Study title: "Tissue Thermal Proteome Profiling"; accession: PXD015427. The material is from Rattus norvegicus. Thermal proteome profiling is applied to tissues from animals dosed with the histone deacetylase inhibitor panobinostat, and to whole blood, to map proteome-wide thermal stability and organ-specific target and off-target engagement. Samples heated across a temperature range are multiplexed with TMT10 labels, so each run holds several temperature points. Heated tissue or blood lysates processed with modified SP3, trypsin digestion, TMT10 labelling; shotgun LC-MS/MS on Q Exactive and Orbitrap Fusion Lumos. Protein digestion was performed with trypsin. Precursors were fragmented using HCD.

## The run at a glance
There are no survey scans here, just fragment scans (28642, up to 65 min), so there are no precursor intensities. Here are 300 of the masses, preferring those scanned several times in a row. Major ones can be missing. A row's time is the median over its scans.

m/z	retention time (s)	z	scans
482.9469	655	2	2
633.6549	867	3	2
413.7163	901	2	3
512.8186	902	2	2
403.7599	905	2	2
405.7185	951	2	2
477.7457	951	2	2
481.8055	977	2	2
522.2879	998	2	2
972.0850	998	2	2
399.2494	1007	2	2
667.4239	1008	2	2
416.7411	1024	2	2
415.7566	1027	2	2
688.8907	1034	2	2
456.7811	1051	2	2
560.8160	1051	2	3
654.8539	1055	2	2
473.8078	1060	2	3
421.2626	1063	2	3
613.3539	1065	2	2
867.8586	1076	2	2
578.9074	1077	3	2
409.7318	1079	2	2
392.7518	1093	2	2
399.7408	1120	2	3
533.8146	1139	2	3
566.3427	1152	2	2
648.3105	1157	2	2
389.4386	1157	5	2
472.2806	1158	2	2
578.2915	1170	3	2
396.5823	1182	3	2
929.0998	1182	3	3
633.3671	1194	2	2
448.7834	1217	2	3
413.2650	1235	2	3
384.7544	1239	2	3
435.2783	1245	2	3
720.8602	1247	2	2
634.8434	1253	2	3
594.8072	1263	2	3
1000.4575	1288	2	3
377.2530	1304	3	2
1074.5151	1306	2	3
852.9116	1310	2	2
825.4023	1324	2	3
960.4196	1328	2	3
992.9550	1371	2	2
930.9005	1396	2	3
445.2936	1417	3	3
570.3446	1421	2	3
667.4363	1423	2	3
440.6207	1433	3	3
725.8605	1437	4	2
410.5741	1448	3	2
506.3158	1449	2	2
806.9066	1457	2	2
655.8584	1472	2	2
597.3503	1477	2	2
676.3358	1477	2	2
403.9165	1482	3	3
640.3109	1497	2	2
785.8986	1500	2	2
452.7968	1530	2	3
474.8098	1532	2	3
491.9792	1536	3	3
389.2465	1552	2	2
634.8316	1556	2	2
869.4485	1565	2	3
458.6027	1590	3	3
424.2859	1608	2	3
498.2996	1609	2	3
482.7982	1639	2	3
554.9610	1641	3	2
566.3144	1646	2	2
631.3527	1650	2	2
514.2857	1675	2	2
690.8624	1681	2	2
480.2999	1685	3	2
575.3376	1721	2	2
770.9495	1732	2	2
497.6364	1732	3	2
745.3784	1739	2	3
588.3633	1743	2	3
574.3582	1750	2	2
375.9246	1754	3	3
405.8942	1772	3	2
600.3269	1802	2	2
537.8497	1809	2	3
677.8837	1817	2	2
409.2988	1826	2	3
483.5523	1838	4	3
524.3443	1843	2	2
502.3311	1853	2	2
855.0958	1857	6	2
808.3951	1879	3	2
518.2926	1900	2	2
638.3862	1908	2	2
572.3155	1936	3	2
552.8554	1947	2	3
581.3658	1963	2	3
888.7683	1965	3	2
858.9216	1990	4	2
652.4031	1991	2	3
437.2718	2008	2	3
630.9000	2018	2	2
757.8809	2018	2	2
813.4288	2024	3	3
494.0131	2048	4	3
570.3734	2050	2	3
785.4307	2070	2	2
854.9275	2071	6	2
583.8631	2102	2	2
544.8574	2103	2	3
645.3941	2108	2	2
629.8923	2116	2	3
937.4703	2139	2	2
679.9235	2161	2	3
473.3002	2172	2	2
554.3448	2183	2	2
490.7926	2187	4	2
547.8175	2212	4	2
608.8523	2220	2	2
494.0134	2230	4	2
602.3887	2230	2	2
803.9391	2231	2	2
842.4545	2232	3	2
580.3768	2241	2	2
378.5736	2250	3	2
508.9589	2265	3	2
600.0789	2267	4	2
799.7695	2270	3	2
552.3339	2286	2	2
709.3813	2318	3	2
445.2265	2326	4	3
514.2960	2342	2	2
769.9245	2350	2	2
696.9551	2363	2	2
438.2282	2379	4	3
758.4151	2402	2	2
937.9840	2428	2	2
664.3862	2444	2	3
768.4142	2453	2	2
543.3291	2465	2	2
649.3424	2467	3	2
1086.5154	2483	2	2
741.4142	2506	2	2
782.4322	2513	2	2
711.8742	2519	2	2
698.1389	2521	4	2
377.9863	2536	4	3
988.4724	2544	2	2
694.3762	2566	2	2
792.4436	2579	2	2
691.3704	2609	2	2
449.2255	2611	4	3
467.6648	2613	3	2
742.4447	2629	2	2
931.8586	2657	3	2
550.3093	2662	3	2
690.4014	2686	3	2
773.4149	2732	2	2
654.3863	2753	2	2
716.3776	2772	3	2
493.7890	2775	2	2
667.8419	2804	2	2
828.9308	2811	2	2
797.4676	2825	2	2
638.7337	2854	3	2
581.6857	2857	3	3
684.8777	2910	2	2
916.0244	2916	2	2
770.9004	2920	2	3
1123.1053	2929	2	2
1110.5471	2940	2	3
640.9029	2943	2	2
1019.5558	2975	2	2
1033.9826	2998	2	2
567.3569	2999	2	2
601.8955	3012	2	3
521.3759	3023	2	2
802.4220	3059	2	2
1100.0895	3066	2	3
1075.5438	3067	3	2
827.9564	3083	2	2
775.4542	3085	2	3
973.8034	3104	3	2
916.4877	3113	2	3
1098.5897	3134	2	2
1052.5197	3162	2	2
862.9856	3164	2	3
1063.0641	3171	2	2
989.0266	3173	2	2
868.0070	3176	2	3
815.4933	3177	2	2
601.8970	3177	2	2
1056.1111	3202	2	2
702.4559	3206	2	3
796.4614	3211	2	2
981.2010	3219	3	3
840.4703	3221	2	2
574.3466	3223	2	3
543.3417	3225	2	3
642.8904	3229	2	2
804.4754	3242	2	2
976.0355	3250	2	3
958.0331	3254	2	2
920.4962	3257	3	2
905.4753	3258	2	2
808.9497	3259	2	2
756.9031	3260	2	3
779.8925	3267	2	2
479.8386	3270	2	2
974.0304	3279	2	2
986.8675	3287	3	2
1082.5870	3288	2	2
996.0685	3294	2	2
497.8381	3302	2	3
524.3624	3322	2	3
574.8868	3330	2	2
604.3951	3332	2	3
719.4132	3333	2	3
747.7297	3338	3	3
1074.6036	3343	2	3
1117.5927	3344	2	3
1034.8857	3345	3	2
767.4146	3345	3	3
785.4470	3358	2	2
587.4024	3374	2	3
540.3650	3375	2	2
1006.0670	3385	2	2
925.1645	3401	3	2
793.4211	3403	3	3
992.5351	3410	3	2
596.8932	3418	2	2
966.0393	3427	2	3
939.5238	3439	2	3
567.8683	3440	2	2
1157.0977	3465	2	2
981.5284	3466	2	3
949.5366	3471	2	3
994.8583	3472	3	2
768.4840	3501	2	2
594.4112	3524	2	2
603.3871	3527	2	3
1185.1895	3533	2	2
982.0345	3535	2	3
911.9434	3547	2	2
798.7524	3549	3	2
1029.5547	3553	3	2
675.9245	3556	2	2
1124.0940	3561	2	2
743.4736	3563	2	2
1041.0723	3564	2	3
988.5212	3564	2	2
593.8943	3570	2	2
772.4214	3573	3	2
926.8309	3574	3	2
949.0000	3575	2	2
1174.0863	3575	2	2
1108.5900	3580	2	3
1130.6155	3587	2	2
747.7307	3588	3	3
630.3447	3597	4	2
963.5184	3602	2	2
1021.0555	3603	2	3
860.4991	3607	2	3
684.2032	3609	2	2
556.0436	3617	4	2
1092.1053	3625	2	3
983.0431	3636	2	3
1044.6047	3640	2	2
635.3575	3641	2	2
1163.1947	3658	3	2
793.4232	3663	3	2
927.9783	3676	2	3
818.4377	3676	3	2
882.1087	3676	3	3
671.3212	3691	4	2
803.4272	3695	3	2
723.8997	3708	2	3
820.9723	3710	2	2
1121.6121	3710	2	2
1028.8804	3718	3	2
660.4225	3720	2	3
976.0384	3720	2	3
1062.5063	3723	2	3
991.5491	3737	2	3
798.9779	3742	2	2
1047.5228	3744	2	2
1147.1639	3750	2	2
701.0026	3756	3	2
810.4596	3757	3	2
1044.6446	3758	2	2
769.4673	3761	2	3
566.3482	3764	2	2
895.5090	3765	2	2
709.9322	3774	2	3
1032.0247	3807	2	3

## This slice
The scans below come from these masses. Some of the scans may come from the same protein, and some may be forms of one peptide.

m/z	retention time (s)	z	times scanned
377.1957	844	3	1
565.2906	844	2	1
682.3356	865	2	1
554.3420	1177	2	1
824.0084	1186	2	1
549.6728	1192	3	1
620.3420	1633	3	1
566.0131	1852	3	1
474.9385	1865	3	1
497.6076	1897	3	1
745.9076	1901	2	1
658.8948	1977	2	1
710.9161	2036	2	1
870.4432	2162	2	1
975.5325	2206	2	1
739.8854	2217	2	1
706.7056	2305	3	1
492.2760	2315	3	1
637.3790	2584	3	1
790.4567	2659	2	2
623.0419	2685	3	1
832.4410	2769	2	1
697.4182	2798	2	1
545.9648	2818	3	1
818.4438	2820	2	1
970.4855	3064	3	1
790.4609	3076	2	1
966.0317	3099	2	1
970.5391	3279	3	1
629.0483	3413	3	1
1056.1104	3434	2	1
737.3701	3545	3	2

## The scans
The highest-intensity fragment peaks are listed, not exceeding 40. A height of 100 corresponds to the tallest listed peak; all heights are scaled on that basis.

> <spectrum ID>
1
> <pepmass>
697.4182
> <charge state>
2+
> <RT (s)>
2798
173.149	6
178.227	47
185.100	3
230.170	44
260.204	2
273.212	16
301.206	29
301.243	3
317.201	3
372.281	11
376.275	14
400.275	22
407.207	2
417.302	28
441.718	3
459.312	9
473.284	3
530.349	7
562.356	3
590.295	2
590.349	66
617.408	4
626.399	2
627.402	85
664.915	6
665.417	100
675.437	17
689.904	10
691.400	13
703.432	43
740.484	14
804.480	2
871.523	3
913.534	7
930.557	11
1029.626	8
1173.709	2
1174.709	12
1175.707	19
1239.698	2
Assignment: (tmt)-AVW(kyn)LPAM(ox)K(tmt) (high, 90%)
What each peak is:
ion	m/z
y1	376.275
y4	691.400
y5	804.480
b1	301.206
b2	400.275
b3	590.349
b4	703.432
b6	871.523
y2-CH4SO	459.312
y3-CH4SO	530.349
y4-CH4SO	627.402
y5-CH4SO	740.484
y6-CH4SO	930.557
y7-CH4SO	1029.626
a1	273.212
a2	372.281
a3	562.356
a4	675.437
prec-CH4SO 2+	665.417
cleaved tag	230.170

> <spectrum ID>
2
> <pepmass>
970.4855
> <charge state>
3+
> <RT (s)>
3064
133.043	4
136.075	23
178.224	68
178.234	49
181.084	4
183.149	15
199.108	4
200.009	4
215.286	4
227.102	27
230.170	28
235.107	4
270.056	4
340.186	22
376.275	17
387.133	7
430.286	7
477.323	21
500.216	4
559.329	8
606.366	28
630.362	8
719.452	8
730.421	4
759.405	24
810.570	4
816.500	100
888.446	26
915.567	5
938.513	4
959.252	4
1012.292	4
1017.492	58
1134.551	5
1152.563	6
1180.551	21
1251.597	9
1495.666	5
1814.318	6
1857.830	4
Assignment: (tmt)-TVEAEEEYAEDC(cam)PELVPIETK(tmt) (very high, 99%)
What each peak is:
ion	m/z
y1	376.275
y2	477.323
y3	606.366
y4	719.452
y5	816.500
y6	915.567
b2	430.286
b3	559.329
b4	630.362
b5	759.405
b6	888.446
b7	1017.492
b8	1180.551
b9	1251.597
b11	1495.666
a8	1152.563
int(PE-CO)	199.108
int(PE)	227.102
int(YA)	235.107
int(PEL)	340.186
int(C(cam)PE)	387.133
int(C(cam)PEL)	500.216
Imm-C(cam)	133.043
Imm-Y	136.075
cleaved tag	230.170

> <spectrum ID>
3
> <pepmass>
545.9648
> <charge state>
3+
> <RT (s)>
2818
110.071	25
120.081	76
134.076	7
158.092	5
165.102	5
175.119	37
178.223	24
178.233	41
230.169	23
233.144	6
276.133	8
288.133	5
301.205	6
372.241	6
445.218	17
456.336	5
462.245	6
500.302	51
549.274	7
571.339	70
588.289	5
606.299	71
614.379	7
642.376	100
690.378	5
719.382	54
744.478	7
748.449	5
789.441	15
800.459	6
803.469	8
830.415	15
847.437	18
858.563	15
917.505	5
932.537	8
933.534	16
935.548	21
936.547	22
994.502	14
Assignment: (tmt)-AAQAAFQLGSPW(kyn)R (high, 90%)
What each peak is:
ion	m/z
y1	175.119
y3	462.245
y4	549.274
y5	606.299
y6	719.382
y7	847.437
y8	994.502
b1	301.205
b2	372.241
b3	500.302
b4	571.339
b5	642.376
b6	789.441
b7	917.505
y1-NH3	158.092
y3-NH3	445.218
y5-H2O	588.289
y7-NH3	830.415
a5	614.379
int(FQ)	276.133
int(PW(kyn))	288.133
Imm-F	120.081
cleaved tag	230.169

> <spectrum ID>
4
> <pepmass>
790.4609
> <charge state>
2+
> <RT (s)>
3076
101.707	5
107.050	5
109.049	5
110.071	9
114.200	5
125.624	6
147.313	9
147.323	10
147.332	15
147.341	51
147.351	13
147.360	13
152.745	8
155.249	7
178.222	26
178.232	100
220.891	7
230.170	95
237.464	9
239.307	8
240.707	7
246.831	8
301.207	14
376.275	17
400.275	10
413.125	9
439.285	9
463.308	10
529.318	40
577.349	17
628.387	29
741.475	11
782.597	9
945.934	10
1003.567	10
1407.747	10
Assignment: (tmt)-AVEVLFDNSK(tmt) (very high, 99%)
What each peak is:
ion	m/z
y1	376.275
y2	463.308
y3	577.349
b1	301.207
b2	400.275
b3	529.318
b4	628.387
b5	741.475
b7	1003.567
cleaved tag	230.170

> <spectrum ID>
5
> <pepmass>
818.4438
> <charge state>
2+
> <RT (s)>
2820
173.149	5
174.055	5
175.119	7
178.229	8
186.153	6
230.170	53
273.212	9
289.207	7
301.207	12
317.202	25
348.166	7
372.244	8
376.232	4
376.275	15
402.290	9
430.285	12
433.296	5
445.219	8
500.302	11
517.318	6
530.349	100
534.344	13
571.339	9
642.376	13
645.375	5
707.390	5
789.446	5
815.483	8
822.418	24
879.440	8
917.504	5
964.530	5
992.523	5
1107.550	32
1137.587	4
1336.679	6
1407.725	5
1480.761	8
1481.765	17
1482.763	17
The same neutral mass as scan 3, in a different charge state and at about the same time. Shared peaks include that scan's b1, b2, b3, b4, b5, b6, b7 and y1.
Assignment: (tmt)-AAQAAFQLGSPW(kyn)R (high, 90%)
What each peak is:
ion	m/z
y1	175.119
b1	301.207
b2	372.244
b3	500.302
b4	571.339
b5	642.376
b6	789.446
b7	917.504
y2-NH3	348.166
y3-NH3	445.219
a1	273.212
cleaved tag	230.170

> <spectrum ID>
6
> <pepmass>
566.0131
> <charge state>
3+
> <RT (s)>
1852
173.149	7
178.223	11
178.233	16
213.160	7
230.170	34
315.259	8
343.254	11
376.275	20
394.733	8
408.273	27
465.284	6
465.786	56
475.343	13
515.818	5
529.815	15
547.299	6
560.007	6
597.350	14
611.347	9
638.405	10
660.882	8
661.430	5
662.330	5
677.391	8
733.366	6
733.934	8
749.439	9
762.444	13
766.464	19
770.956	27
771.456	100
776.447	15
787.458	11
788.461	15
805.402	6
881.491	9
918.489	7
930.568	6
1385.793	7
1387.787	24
Assignment: (tmt)-IK(tmt)DDQYVK(tmt) (very high, 99%)
What each peak is:
ion	m/z
y1	376.275
y2	475.343
y3	638.405
y4	766.464
y5	881.491
y7 2+	677.391
b1	343.254
b3 2+	408.273
b4	930.568
b4 2+	465.786
b5 2+	529.815
b6 2+	611.347
b7 2+	660.882
y4-NH3	749.439
a1	315.259
prec-H2O 3+	560.007
cleaved tag	230.170

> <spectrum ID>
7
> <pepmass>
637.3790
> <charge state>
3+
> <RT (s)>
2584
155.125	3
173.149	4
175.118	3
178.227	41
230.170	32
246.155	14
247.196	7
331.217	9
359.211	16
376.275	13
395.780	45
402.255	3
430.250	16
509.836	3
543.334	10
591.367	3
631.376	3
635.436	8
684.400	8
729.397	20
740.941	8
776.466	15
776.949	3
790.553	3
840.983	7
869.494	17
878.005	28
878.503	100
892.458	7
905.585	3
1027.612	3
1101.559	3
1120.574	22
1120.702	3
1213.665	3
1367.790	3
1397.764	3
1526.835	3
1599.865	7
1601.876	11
Assignment: (tmt)-EALGEYLDGK(tmt)K(tmt) (very high, 99%)
What each peak is:
ion	m/z
y1	376.275
y3	790.553
y3 2+	395.780
y4	905.585
y5 2+	509.836
y6 2+	591.367
y8	1367.790
y8 2+	684.400
y9 2+	740.941
y10 2+	776.466
b1	359.211
b2	430.250
b3	543.334
b5	729.397
b6	892.458
b8	1120.574
a1	331.217
a2	402.255
prec-H2O 3+	631.376
cleaved tag	230.170

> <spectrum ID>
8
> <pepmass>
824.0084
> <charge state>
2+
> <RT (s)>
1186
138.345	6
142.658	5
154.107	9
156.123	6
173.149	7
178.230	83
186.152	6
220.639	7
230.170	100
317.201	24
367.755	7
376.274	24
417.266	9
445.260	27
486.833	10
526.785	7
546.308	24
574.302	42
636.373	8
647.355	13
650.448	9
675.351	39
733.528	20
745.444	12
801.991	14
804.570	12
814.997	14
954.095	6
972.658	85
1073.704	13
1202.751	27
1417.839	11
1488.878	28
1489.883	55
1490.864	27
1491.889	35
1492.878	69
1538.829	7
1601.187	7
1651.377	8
Assignment: (tmt)-SQETPAAK(tmt)K(tmt) (very high, 99%)
What each peak is:
ion	m/z
y1	376.274
y2	733.528
y3	804.570
y5	972.658
y5 2+	486.833
y6	1073.704
y7	1202.751
b1	317.201
b2	445.260
b3	574.302
b4	675.351
b8 2+	636.373
a2	417.266
a3	546.308
a4	647.355
prec-H2O 2+	814.997
cleaved tag	230.170

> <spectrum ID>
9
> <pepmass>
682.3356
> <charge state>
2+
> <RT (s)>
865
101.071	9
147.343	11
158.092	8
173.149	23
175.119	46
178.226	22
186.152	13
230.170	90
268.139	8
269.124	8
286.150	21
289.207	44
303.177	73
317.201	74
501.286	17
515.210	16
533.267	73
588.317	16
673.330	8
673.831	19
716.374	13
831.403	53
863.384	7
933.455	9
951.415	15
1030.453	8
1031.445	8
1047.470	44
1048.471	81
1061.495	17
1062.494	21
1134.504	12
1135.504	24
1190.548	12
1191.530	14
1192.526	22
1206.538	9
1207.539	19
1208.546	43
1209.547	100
Assignment: (tmt)-SPSSQDTEQR (very high, 99%)
What each peak is:
ion	m/z
y1	175.119
y2	303.177
y4	533.267
y7	863.384
y9	1047.470
b1	317.201
b3	501.286
b4	588.317
b5	716.374
b6	831.403
b8	1061.495
y1-NH3	158.092
y2-NH3	286.150
a1	289.207
prec-H2O 2+	673.330
int(PSSQD)	515.210
Imm-Q	101.071
cleaved tag	230.170
b8 13C	1062.494

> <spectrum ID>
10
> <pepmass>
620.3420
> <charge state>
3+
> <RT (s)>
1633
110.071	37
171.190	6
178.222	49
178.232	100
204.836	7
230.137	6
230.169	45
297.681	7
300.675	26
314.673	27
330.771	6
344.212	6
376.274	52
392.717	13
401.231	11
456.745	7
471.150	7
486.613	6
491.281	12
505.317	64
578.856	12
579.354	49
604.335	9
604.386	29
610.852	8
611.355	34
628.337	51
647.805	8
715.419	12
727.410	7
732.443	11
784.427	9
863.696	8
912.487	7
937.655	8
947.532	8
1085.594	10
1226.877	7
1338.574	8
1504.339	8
Assignment: (tmt)-NFHVGQSQQVEK(tmt) (very high, 99%)
What each peak is:
ion	m/z
y1	376.274
y2	505.317
y3	604.386
y4	732.443
y6	947.532
b1	344.212
b2	491.281
b3	628.337
b3 2+	314.673
b4	727.410
b5	784.427
b5 2+	392.717
b6	912.487
b6 2+	456.745
y4-NH3	715.419
Imm-H	110.071
cleaved tag	230.169

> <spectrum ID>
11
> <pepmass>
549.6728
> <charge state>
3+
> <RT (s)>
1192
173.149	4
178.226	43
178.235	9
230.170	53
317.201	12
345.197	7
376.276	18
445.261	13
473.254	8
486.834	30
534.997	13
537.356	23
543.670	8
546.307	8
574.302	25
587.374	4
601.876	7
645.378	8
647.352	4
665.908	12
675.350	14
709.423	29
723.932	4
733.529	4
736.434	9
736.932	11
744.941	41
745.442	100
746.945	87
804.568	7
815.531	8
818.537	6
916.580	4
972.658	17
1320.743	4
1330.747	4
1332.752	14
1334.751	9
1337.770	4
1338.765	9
Same neutral mass as scan 8, at another charge and at about the same time. The peaks in common include that scan's b2, b3, b4, y1, y2, y3, y5 and y5 2+.
Assignment: (tmt)-SQETPAAK(tmt)K(tmt) (very high, 99%)
What each peak is:
ion	m/z
y1	376.276
y2	733.529
y3	804.568
y5	972.658
y5 2+	486.834
y6 2+	537.356
y7 2+	601.876
y8 2+	665.908
b1	317.201
b2	445.261
b3	574.302
b4	675.350
a3	546.307
a4	647.352
prec-H2O 3+	543.670
cleaved tag	230.170

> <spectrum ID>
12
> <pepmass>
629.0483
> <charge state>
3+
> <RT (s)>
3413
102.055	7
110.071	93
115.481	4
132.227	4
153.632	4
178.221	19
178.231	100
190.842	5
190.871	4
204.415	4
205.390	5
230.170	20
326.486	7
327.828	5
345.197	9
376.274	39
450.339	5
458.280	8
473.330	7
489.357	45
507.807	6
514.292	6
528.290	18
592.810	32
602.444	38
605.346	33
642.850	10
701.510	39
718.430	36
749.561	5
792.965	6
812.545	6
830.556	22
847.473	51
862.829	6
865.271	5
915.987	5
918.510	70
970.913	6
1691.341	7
Assignment: (tmt)-DLFLEAHEVILK(tmt) (high, 90%)
What each peak is:
ion	m/z
y1	376.274
y2	489.357
y3	602.444
y4	701.510
y5	830.556
b1	345.197
b2	458.280
b3	605.346
b4	718.430
b5	847.473
b6	918.510
b7 2+	528.290
b8 2+	592.810
y5-H2O	812.545
Imm-E	102.055
Imm-H	110.071
cleaved tag	230.170

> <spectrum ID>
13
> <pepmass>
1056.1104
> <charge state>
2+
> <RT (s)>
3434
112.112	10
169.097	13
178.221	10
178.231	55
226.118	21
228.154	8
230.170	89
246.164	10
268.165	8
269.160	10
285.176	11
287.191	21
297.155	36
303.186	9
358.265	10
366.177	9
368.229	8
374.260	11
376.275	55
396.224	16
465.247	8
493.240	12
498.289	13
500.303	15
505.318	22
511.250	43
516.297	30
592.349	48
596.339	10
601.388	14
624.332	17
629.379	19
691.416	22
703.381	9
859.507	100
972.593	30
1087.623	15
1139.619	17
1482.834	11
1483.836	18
Assignment: not identified

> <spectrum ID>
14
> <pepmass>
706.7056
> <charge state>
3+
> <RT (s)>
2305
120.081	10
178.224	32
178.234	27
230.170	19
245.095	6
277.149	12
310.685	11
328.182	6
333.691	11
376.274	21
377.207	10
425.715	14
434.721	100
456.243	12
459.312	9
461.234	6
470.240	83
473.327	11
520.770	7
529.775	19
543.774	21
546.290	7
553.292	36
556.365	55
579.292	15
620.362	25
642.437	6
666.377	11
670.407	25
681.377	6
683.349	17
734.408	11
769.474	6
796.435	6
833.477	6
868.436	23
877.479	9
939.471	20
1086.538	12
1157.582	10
Assignment: (tmt)-GEHLSDAFAQVNPM(ox)K(tmt) (very high, 99%)
What each peak is:
ion	m/z
y1	376.274
y3	620.362
y3 2+	310.685
y4	734.408
y5	833.477
y10 2+	683.349
b3	553.292
b3 2+	277.149
b4	666.377
b4 2+	333.691
b5 2+	377.207
b6	868.436
b6 2+	434.721
b7	939.471
b7 2+	470.240
b8	1086.538
b8 2+	543.774
b9	1157.582
b9 2+	579.292
y2-CH4SO	459.312
y3-CH4SO	556.365
y4-CH4SO	670.407
y5-CH4SO	769.474
b6-H2O 2+	425.715
b7-H2O 2+	461.234
int(PM(ox))	245.095
Imm-F	120.081
cleaved tag	230.170

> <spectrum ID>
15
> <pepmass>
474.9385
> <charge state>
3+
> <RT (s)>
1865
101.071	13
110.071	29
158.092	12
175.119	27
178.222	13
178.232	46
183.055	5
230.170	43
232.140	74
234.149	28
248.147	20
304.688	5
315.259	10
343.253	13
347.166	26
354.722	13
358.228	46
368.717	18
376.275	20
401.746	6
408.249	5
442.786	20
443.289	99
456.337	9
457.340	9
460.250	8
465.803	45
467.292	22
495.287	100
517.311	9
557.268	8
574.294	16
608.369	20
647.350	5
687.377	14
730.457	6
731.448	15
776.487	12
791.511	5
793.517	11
Assignment: (tmt)-QHIQINLN(deam)GR (very high, 99%)
What each peak is:
ion	m/z
y1	175.119
y2	232.140
y3	347.166
y4	460.250
y5	574.294
y6	687.377
b1	358.228
b2	495.287
b2 2+	248.147
b3	608.369
b3 2+	304.688
b4 2+	368.717
y1-NH3	158.092
y5-NH3	557.268
a2	467.292
Imm-Q	101.071
Imm-H	110.071
cleaved tag	230.170

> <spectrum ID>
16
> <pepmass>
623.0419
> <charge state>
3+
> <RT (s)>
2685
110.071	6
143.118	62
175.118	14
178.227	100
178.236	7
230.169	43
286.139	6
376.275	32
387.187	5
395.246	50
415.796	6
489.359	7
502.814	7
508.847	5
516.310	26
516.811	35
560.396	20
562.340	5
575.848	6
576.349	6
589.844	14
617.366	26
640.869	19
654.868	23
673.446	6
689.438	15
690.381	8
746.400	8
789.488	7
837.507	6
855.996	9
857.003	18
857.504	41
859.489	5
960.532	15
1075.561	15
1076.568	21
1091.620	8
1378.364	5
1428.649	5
Assignment: (tmt)-K(tmt)SDLEFEALK(tmt) (very high, 99%)
What each peak is:
ion	m/z
y1	376.275
y2	489.359
y3	560.396
y4	689.438
b3	789.488
b3 2+	395.246
b5 2+	516.310
b6 2+	589.844
prec-NH3 3+	617.366
cleaved tag	230.169

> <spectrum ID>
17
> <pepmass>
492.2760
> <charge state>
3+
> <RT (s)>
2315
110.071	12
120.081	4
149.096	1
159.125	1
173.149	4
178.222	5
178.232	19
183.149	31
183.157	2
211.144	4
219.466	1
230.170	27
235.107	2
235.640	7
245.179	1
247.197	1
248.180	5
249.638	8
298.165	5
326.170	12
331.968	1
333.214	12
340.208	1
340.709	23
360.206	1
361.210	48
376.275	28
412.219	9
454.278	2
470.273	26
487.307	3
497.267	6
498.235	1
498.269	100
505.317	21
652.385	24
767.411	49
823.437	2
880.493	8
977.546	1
Assignment: (tmt)-MHPIDFEK(tmt) (very high, 99%)
What each peak is:
ion	m/z
y1	376.275
y2	505.317
y3	652.385
y4	767.411
y5	880.493
y6	977.546
b1	361.210
b2	498.269
b2 2+	249.638
b3 2+	298.165
b5	823.437
b5 2+	412.219
y2-H2O	487.307
a1	333.214
a2	470.273
int(PI-CO)	183.149
int(PI)	211.144
int(PID)	326.170
Imm-H	110.071
Imm-F	120.081
cleaved tag	230.170

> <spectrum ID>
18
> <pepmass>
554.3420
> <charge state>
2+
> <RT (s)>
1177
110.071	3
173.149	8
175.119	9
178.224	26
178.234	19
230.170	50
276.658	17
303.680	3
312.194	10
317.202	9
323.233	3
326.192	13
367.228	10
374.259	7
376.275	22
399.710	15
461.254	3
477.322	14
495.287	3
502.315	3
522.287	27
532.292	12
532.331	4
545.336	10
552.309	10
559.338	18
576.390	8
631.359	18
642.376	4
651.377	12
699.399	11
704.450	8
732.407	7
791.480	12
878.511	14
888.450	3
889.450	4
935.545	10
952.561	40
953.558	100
Assignment: (tmt)-SSGAVTK(tmt) (very high, 99%)
What each peak is:
ion	m/z
y1	376.275
y2	477.322
y3	576.390
y5	704.450
y6	791.480
b1	317.202
b3	461.254
b4	532.292
b5	631.359
b6	732.407
prec-H2O 2+	545.336
cleaved tag	230.170

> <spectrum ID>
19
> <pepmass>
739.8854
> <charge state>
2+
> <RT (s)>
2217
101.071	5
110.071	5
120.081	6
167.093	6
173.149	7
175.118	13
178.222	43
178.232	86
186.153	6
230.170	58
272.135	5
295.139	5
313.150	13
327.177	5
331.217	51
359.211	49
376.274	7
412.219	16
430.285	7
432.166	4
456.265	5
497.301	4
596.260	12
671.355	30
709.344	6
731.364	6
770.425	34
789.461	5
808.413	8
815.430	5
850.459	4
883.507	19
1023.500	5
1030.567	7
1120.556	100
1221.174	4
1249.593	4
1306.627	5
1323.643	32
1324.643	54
Assignment: (tmt)-EPSQVIFC(cam)NR (very high, 99%)
What each peak is:
ion	m/z
y1	175.118
y4	596.260
y5	709.344
y6	808.413
y8	1023.500
y9	1120.556
b1	359.211
b2	456.265
b4	671.355
b5	770.425
b6	883.507
b7	1030.567
y2-NH3	272.135
y3-NH3	432.166
a1	331.217
prec-NH3 2+	731.364
int(PSQ-H2O)	295.139
int(PSQ)	313.150
int(PSQV)	412.219
Imm-Q	101.071
Imm-F	120.081
cleaved tag	230.170

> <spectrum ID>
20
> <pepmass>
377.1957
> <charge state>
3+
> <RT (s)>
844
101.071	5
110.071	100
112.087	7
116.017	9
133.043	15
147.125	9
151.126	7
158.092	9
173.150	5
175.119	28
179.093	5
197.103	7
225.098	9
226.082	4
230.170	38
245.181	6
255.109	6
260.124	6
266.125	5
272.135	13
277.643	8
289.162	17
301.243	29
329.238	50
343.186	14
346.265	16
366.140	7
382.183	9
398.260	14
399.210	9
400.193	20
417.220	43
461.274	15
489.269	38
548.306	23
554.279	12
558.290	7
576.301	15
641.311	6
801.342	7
Assignment: (tmt)-VC(cam)SHQNR (very high, 99%)
What each peak is:
ion	m/z
y1	175.119
y2	289.162
y3	417.220
y4	554.279
y4 2+	277.643
y5	641.311
y6	801.342
b1	329.238
b2	489.269
b3	576.301
y1-NH3	158.092
y2-NH3	272.135
y3-H2O	399.210
y3-NH3	400.193
b3-H2O	558.290
a1	301.243
a2	461.274
a3	548.306
int(SH-CO)	197.103
int(SH)	225.098
int(HQ)	266.125
Imm-Q	101.071
Imm-H	110.071
Imm-R-NH3	112.087
Imm-C(cam)	133.043
cleaved tag	230.170

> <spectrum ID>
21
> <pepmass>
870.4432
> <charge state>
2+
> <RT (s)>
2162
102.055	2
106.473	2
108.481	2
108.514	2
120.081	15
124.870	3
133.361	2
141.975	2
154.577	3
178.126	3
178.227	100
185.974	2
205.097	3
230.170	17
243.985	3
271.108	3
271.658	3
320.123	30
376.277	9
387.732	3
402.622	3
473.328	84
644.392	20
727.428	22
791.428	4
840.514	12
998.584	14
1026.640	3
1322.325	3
Assignment: none found

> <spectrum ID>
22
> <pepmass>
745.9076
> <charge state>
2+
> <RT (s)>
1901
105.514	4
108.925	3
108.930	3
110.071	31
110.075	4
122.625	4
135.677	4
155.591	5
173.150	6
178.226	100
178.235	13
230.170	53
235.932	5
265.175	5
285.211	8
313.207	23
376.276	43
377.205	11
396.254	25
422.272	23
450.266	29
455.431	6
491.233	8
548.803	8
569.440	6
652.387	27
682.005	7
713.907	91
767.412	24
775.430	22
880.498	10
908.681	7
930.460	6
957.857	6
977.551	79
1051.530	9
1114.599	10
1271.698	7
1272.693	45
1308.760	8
Compared with scan 17, this peptide measures about 15.99 Da heavier. The peaks in common include scan 17's y1, y3, y4, y5 and y6. Shifted by that mass: that scan's b1 to 377.205.
Assignment: (tmt)-M(ox)HPIDFEK(tmt) (very high, 99%)
What each peak is:
ion	m/z
y1	376.276
y3	652.387
y4	767.412
y5	880.498
y6	977.551
y7	1114.599
b1	377.205
y7-H2O 2+	548.803
b2-CH4SO	450.266
b5-CH4SO	775.430
prec-CH4SO 2+	713.907
Imm-H	110.071
cleaved tag	230.170

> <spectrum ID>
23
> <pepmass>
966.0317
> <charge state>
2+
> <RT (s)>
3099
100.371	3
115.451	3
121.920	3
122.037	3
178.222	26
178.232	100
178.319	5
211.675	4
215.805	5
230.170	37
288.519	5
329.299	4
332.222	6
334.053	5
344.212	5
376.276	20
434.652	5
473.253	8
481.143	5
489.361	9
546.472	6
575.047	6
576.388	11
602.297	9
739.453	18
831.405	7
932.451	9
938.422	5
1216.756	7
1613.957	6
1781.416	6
Assignment: (tmt)-NEETQTFIYSLK(tmt) (very high, 99%)
What each peak is:
ion	m/z
y1	376.276
y2	489.361
y3	576.388
y4	739.453
b1	344.212
b2	473.253
b3	602.297
b5	831.405
b6	932.451
cleaved tag	230.170

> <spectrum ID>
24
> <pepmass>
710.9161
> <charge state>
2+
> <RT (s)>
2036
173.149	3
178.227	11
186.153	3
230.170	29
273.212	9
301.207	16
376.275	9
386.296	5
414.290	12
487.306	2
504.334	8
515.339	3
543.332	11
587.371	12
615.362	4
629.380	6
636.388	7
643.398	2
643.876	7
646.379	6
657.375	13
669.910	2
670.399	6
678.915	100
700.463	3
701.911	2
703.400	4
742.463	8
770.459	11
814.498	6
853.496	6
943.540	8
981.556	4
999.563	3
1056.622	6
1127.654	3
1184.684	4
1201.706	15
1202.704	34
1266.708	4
Assignment: (tmt)-AIENLM(ox)QK(tmt) (very high, 99%)
What each peak is:
ion	m/z
y1	376.275
y2	504.334
b1	301.207
b2	414.290
b3	543.332
b4	657.375
b5	770.459
y2-NH3	487.306
y3-CH4SO	587.371
y5-CH4SO	814.498
y6-CH4SO	943.540
y7-CH4SO	1056.622
b6-CH4SO	853.496
b7-CH4SO	981.556
a1	273.212
a2	386.296
a3	515.339
a4	629.380
a5	742.463
prec-CH4SO 2+	678.915
prec-H2O 2+	701.911
cleaved tag	230.170

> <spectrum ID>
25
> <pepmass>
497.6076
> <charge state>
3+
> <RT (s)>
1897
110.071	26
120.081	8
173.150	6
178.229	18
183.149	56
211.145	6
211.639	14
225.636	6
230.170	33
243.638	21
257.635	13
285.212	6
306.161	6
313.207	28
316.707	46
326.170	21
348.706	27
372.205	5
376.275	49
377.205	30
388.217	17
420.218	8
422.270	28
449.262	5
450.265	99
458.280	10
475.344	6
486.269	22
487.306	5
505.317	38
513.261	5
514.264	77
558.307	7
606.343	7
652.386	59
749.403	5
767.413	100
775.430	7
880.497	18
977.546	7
The same neutral mass as scan 22, at another charge and at about the same time. Shared peaks include scan 22's b1, y1, y3, y4, y5 and y6.
Assignment: (tmt)-M(ox)HPIDFEK(tmt) (very high, 99%)
What each peak is:
ion	m/z
y1	376.275
y2	505.317
y3	652.386
y4	767.413
y5	880.497
y6	977.546
y7 3+	372.205
b1	377.205
b2	514.264
b2 2+	257.635
b3 2+	306.161
b5 2+	420.218
y2-H2O	487.306
y4-H2O	749.403
b2-CH4SO	450.265
b5-CH4SO	775.430
a2	486.269
int(PI-CO)	183.149
int(PI)	211.145
int(PID)	326.170
Imm-H	110.071
Imm-F	120.081
cleaved tag	230.170

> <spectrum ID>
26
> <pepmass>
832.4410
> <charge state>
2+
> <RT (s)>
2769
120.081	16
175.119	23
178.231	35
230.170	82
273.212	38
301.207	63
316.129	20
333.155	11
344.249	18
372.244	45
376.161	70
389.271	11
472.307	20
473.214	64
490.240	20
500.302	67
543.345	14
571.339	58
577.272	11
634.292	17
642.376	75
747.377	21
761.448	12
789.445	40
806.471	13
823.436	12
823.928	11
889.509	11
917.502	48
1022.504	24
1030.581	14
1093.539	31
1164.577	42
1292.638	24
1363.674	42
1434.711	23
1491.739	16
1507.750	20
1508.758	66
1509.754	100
Relative to scan 5, this peptide measures about 27.99 Da heavier. Recurring here: scan 5's b1, b2, b3, b4, b5, b6, b7 and y1.
Assignment: (tmt)-AAQAAFQLGSPW(diox)R (high, 90%)
What each peak is:
ion	m/z
y1	175.119
y3	490.240
y4	577.272
y5	634.292
y6	747.377
y8	1022.504
y9	1093.539
y10	1164.577
y11	1292.638
y12	1363.674
b1	301.207
b2	372.244
b3	500.302
b4	571.339
b5	642.376
b6	789.445
b7	917.502
b8	1030.581
y2-NH3	376.161
y3-NH3	473.214
a1	273.212
a2	344.249
a3	472.307
a4	543.345
a6	761.448
a7	889.509
prec-H2O 2+	823.436
prec-NH3 2+	823.928
int(PW(diox))	316.129
Imm-F	120.081
cleaved tag	230.170

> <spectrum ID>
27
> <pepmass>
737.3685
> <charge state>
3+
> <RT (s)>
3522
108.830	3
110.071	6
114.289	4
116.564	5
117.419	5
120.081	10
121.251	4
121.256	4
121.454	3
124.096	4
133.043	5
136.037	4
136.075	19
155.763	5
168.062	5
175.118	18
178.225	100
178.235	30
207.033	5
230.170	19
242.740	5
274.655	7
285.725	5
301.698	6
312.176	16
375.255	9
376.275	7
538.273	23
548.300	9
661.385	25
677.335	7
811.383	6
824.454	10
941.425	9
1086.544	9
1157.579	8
Assignment: (tmt)-QW(kyn)LYFDALEC(cam)LPEHR (high, 90%)
What each peak is:
ion	m/z
y1	175.118
y2	312.176
y4	538.273
y6	811.383
b2	548.300
b3	661.385
b4	824.454
b6	1086.544
b7	1157.579
Imm-H	110.071
Imm-F	120.081
Imm-C(cam)	133.043
Imm-Y	136.075
cleaved tag	230.170

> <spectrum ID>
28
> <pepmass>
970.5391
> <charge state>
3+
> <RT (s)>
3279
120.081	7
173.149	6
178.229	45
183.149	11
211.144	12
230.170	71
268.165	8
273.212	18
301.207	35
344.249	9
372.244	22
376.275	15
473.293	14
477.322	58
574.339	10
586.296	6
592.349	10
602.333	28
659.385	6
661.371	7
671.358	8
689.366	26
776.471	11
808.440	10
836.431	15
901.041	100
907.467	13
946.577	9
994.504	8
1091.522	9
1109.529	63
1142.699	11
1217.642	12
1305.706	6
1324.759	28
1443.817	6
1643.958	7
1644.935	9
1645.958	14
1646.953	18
Assignment: (tmt)-AATESFASDP(ox)ILYRPVAVALDTK(tmt) (moderate, 65%); alternatively anything else (very low, 35%)
What each peak is:
ion	m/z
y1	376.275
y2	477.322
y3	592.349
y5	776.471
y7	946.577
y9	1142.699
y14 2+	901.041
b1	301.207
b2	372.244
b3	473.293
b4	602.333
b5	689.366
b6	836.431
b7	907.467
b8	994.504
b9	1109.529
y3-H2O	574.339
b5-H2O	671.358
b9-H2O	1091.522
a1	273.212
a2	344.249
a5	661.371
a6	808.440
int(PVA)	268.165
int(P(ox)ILYR)	659.385
Imm-F	120.081
cleaved tag	230.170

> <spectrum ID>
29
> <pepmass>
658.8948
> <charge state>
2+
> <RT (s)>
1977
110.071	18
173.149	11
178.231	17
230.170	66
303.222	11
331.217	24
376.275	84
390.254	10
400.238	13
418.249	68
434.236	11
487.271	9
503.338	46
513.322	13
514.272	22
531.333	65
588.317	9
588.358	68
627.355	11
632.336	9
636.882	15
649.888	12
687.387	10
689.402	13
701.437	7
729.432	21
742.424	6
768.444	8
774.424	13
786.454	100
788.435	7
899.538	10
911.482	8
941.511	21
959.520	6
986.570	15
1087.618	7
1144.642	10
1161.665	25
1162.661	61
Assignment: (tmt)-TSLPTPDK(tmt) (very high, 99%)
What each peak is:
ion	m/z
y1	376.275
y3	588.358
y4	689.402
y5	786.454
y6	899.538
y7	986.570
b1	331.217
b2	418.249
b3	531.333
b5	729.432
b7	941.511
y5-H2O	768.444
b2-H2O	400.238
b3-H2O	513.322
a1	303.222
a2	390.254
a3	503.338
a5	701.437
prec-H2O 2+	649.888
cleaved tag	230.170

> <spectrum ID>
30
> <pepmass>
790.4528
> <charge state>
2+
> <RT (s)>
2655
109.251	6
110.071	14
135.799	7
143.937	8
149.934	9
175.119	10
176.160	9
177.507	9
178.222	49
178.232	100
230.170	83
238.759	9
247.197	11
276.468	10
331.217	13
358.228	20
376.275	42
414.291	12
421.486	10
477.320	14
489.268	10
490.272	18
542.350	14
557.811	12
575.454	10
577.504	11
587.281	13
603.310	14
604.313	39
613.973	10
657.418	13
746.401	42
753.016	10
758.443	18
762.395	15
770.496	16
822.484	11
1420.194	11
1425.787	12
Assignment: none found

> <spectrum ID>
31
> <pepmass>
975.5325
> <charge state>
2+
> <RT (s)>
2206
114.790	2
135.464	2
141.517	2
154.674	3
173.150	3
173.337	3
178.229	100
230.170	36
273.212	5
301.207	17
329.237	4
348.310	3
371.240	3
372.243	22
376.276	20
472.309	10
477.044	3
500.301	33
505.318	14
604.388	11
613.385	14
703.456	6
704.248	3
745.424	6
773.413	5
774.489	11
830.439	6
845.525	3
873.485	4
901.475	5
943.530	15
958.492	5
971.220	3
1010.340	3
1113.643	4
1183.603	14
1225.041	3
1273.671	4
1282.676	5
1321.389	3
Assignment: (tmt)-AAQLC(cam)GAGM(ox)AAVVEK(tmt) (very high, 99%)
What each peak is:
ion	m/z
y1	376.276
y2	505.318
y3	604.388
y4	703.456
y5	774.489
y6	845.525
b1	301.207
b2	372.243
b3	500.301
b4	613.385
b5	773.413
b6	830.439
b7	901.475
b8	958.492
y10-CH4SO	1113.643
y11-CH4SO	1273.671
b11-CH4SO	1183.603
b12-CH4SO	1282.676
a1	273.212
a3	472.309
a5	745.424
a7	873.485
prec-CH4SO 2+	943.530
cleaved tag	230.170

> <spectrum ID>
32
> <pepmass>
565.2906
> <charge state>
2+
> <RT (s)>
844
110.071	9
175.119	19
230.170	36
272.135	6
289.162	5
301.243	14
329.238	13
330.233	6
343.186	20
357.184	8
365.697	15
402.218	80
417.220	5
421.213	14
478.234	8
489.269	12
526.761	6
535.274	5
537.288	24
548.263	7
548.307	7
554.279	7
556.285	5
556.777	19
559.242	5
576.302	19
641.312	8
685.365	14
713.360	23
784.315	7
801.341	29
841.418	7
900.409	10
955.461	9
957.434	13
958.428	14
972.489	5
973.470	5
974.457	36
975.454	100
Same neutral mass as scan 20, at another charge and at about the same time. The peaks in common include that scan's b2, b3, y1, y2, y3, y4, y5 and y6.
Assignment: (tmt)-VC(cam)SHQNR (very high, 99%)
What each peak is:
ion	m/z
y1	175.119
y2	289.162
y3	417.220
y4	554.279
y5	641.312
y6	801.341
b1	329.238
b2	489.269
b3	576.302
b4	713.360
b4 2+	357.184
b5	841.418
b5 2+	421.213
b6	955.461
b6 2+	478.234
y2-NH3	272.135
y6-NH3	784.315
a1	301.243
a3	548.307
a4	685.365
prec-H2O 2+	556.285
prec-NH3 2+	556.777
Imm-H	110.071
cleaved tag	230.170

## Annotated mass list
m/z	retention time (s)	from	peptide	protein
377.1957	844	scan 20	(tmt)-VC(cam)SHQNR	a variant or close relative of Uba1
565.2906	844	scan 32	(tmt)-VC(cam)SHQNR	a variant or close relative of Uba1
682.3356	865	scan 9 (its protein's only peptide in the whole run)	(tmt)-SPSSQDTEQR	Tor1aip2 (rests on one peptide)
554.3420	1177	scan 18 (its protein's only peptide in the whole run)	(tmt)-SSGAVTK(tmt)	Lrrc71 (rests on one peptide)
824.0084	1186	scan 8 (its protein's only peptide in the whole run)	(tmt)-SQETPAAK(tmt)K(tmt)	Snrpa (rests on one peptide)
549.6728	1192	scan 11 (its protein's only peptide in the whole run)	(tmt)-SQETPAAK(tmt)K(tmt)	Snrpa (rests on one peptide)
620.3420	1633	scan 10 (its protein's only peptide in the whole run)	(tmt)-NFHVGQSQQVEK(tmt)	C5h1orf185 (rests on one peptide)
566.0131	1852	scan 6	(tmt)-IK(tmt)DDQYVK(tmt)	Drc1
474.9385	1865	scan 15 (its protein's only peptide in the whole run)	(tmt)-QHIQINLN(deam)GR	Mettl16 (rests on one peptide)
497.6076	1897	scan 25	(tmt)-M(ox)HPIDFEK(tmt)	a variant or close relative of Uba1
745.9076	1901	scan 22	(tmt)-M(ox)HPIDFEK(tmt)	a variant or close relative of Uba1
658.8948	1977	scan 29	(tmt)-TSLPTPDK(tmt)	a variant or close relative of Uba1
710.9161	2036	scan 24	(tmt)-AIENLM(ox)QK(tmt)	Zng1
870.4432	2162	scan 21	unassigned	-
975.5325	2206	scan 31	(tmt)-AAQLC(cam)GAGM(ox)AAVVEK(tmt)	Hk1
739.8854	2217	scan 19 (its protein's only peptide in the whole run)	(tmt)-EPSQVIFC(cam)NR	Vhl (rests on one peptide)
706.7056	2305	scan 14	(tmt)-GEHLSDAFAQVNPM(ox)K(tmt)	Gstt1
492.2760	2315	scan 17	(tmt)-MHPIDFEK(tmt)	a variant or close relative of Uba1
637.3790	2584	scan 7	(tmt)-EALGEYLDGK(tmt)K(tmt)	Drc1
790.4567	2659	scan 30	unassigned	-
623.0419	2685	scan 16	(tmt)-K(tmt)SDLEFEALK(tmt)	Wdr44
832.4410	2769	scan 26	(tmt)-AAQAAFQLGSPW(diox)R	Aldh2
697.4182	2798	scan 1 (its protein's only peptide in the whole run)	(tmt)-AVW(kyn)LPAM(ox)K(tmt)	Ap1b1 (rests on one peptide)
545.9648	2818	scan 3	(tmt)-AAQAAFQLGSPW(kyn)R	Aldh2
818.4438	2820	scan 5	(tmt)-AAQAAFQLGSPW(kyn)R	Aldh2
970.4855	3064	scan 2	(tmt)-TVEAEEEYAEDC(cam)PELVPIETK(tmt)	Zng1
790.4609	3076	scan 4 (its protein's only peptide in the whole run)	(tmt)-AVEVLFDNSK(tmt)	Rsl1d1 (rests on one peptide)
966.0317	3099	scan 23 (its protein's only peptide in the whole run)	(tmt)-NEETQTFIYSLK(tmt)	Fsd1 (rests on one peptide)
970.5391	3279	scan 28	(tmt)-AATESFASDP(ox)ILYRPVAVALDTK(tmt) (uncertain)	Pkm, if the peptide is right
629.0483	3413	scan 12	(tmt)-DLFLEAHEVILK(tmt)	Gstt1
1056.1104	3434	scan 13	unassigned	-
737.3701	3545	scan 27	(tmt)-QW(kyn)LYFDALEC(cam)LPEHR	a variant or close relative of Uba1

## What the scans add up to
- Scans 2 and 24: 2 peptides of Zinc-regulated GTPase metalloprotein activator 1 (Zng1, Q99MB4). These scans cover residues 7-27 and 118-125 of its 394 residues.
- Scans 6 and 7: 2 peptides of Dynein regulatory complex protein 1 (Drc1, Q5XI65). These scans cover residues 53-63 and 184-191 of its 754 residues.
- Scans 12 and 14: 2 peptides of Glutathione S-transferase theta-1 (Gstt1, Q01579). These scans cover residues 38-52 and 205-216 of its 240 residues.
- Scans 17, 20, 22, 25, 27, 29 and 32: 4 peptides of Ubiquitin-like modifier-activating enzyme 1 (Uba1, Q5U300) or of its close relatives.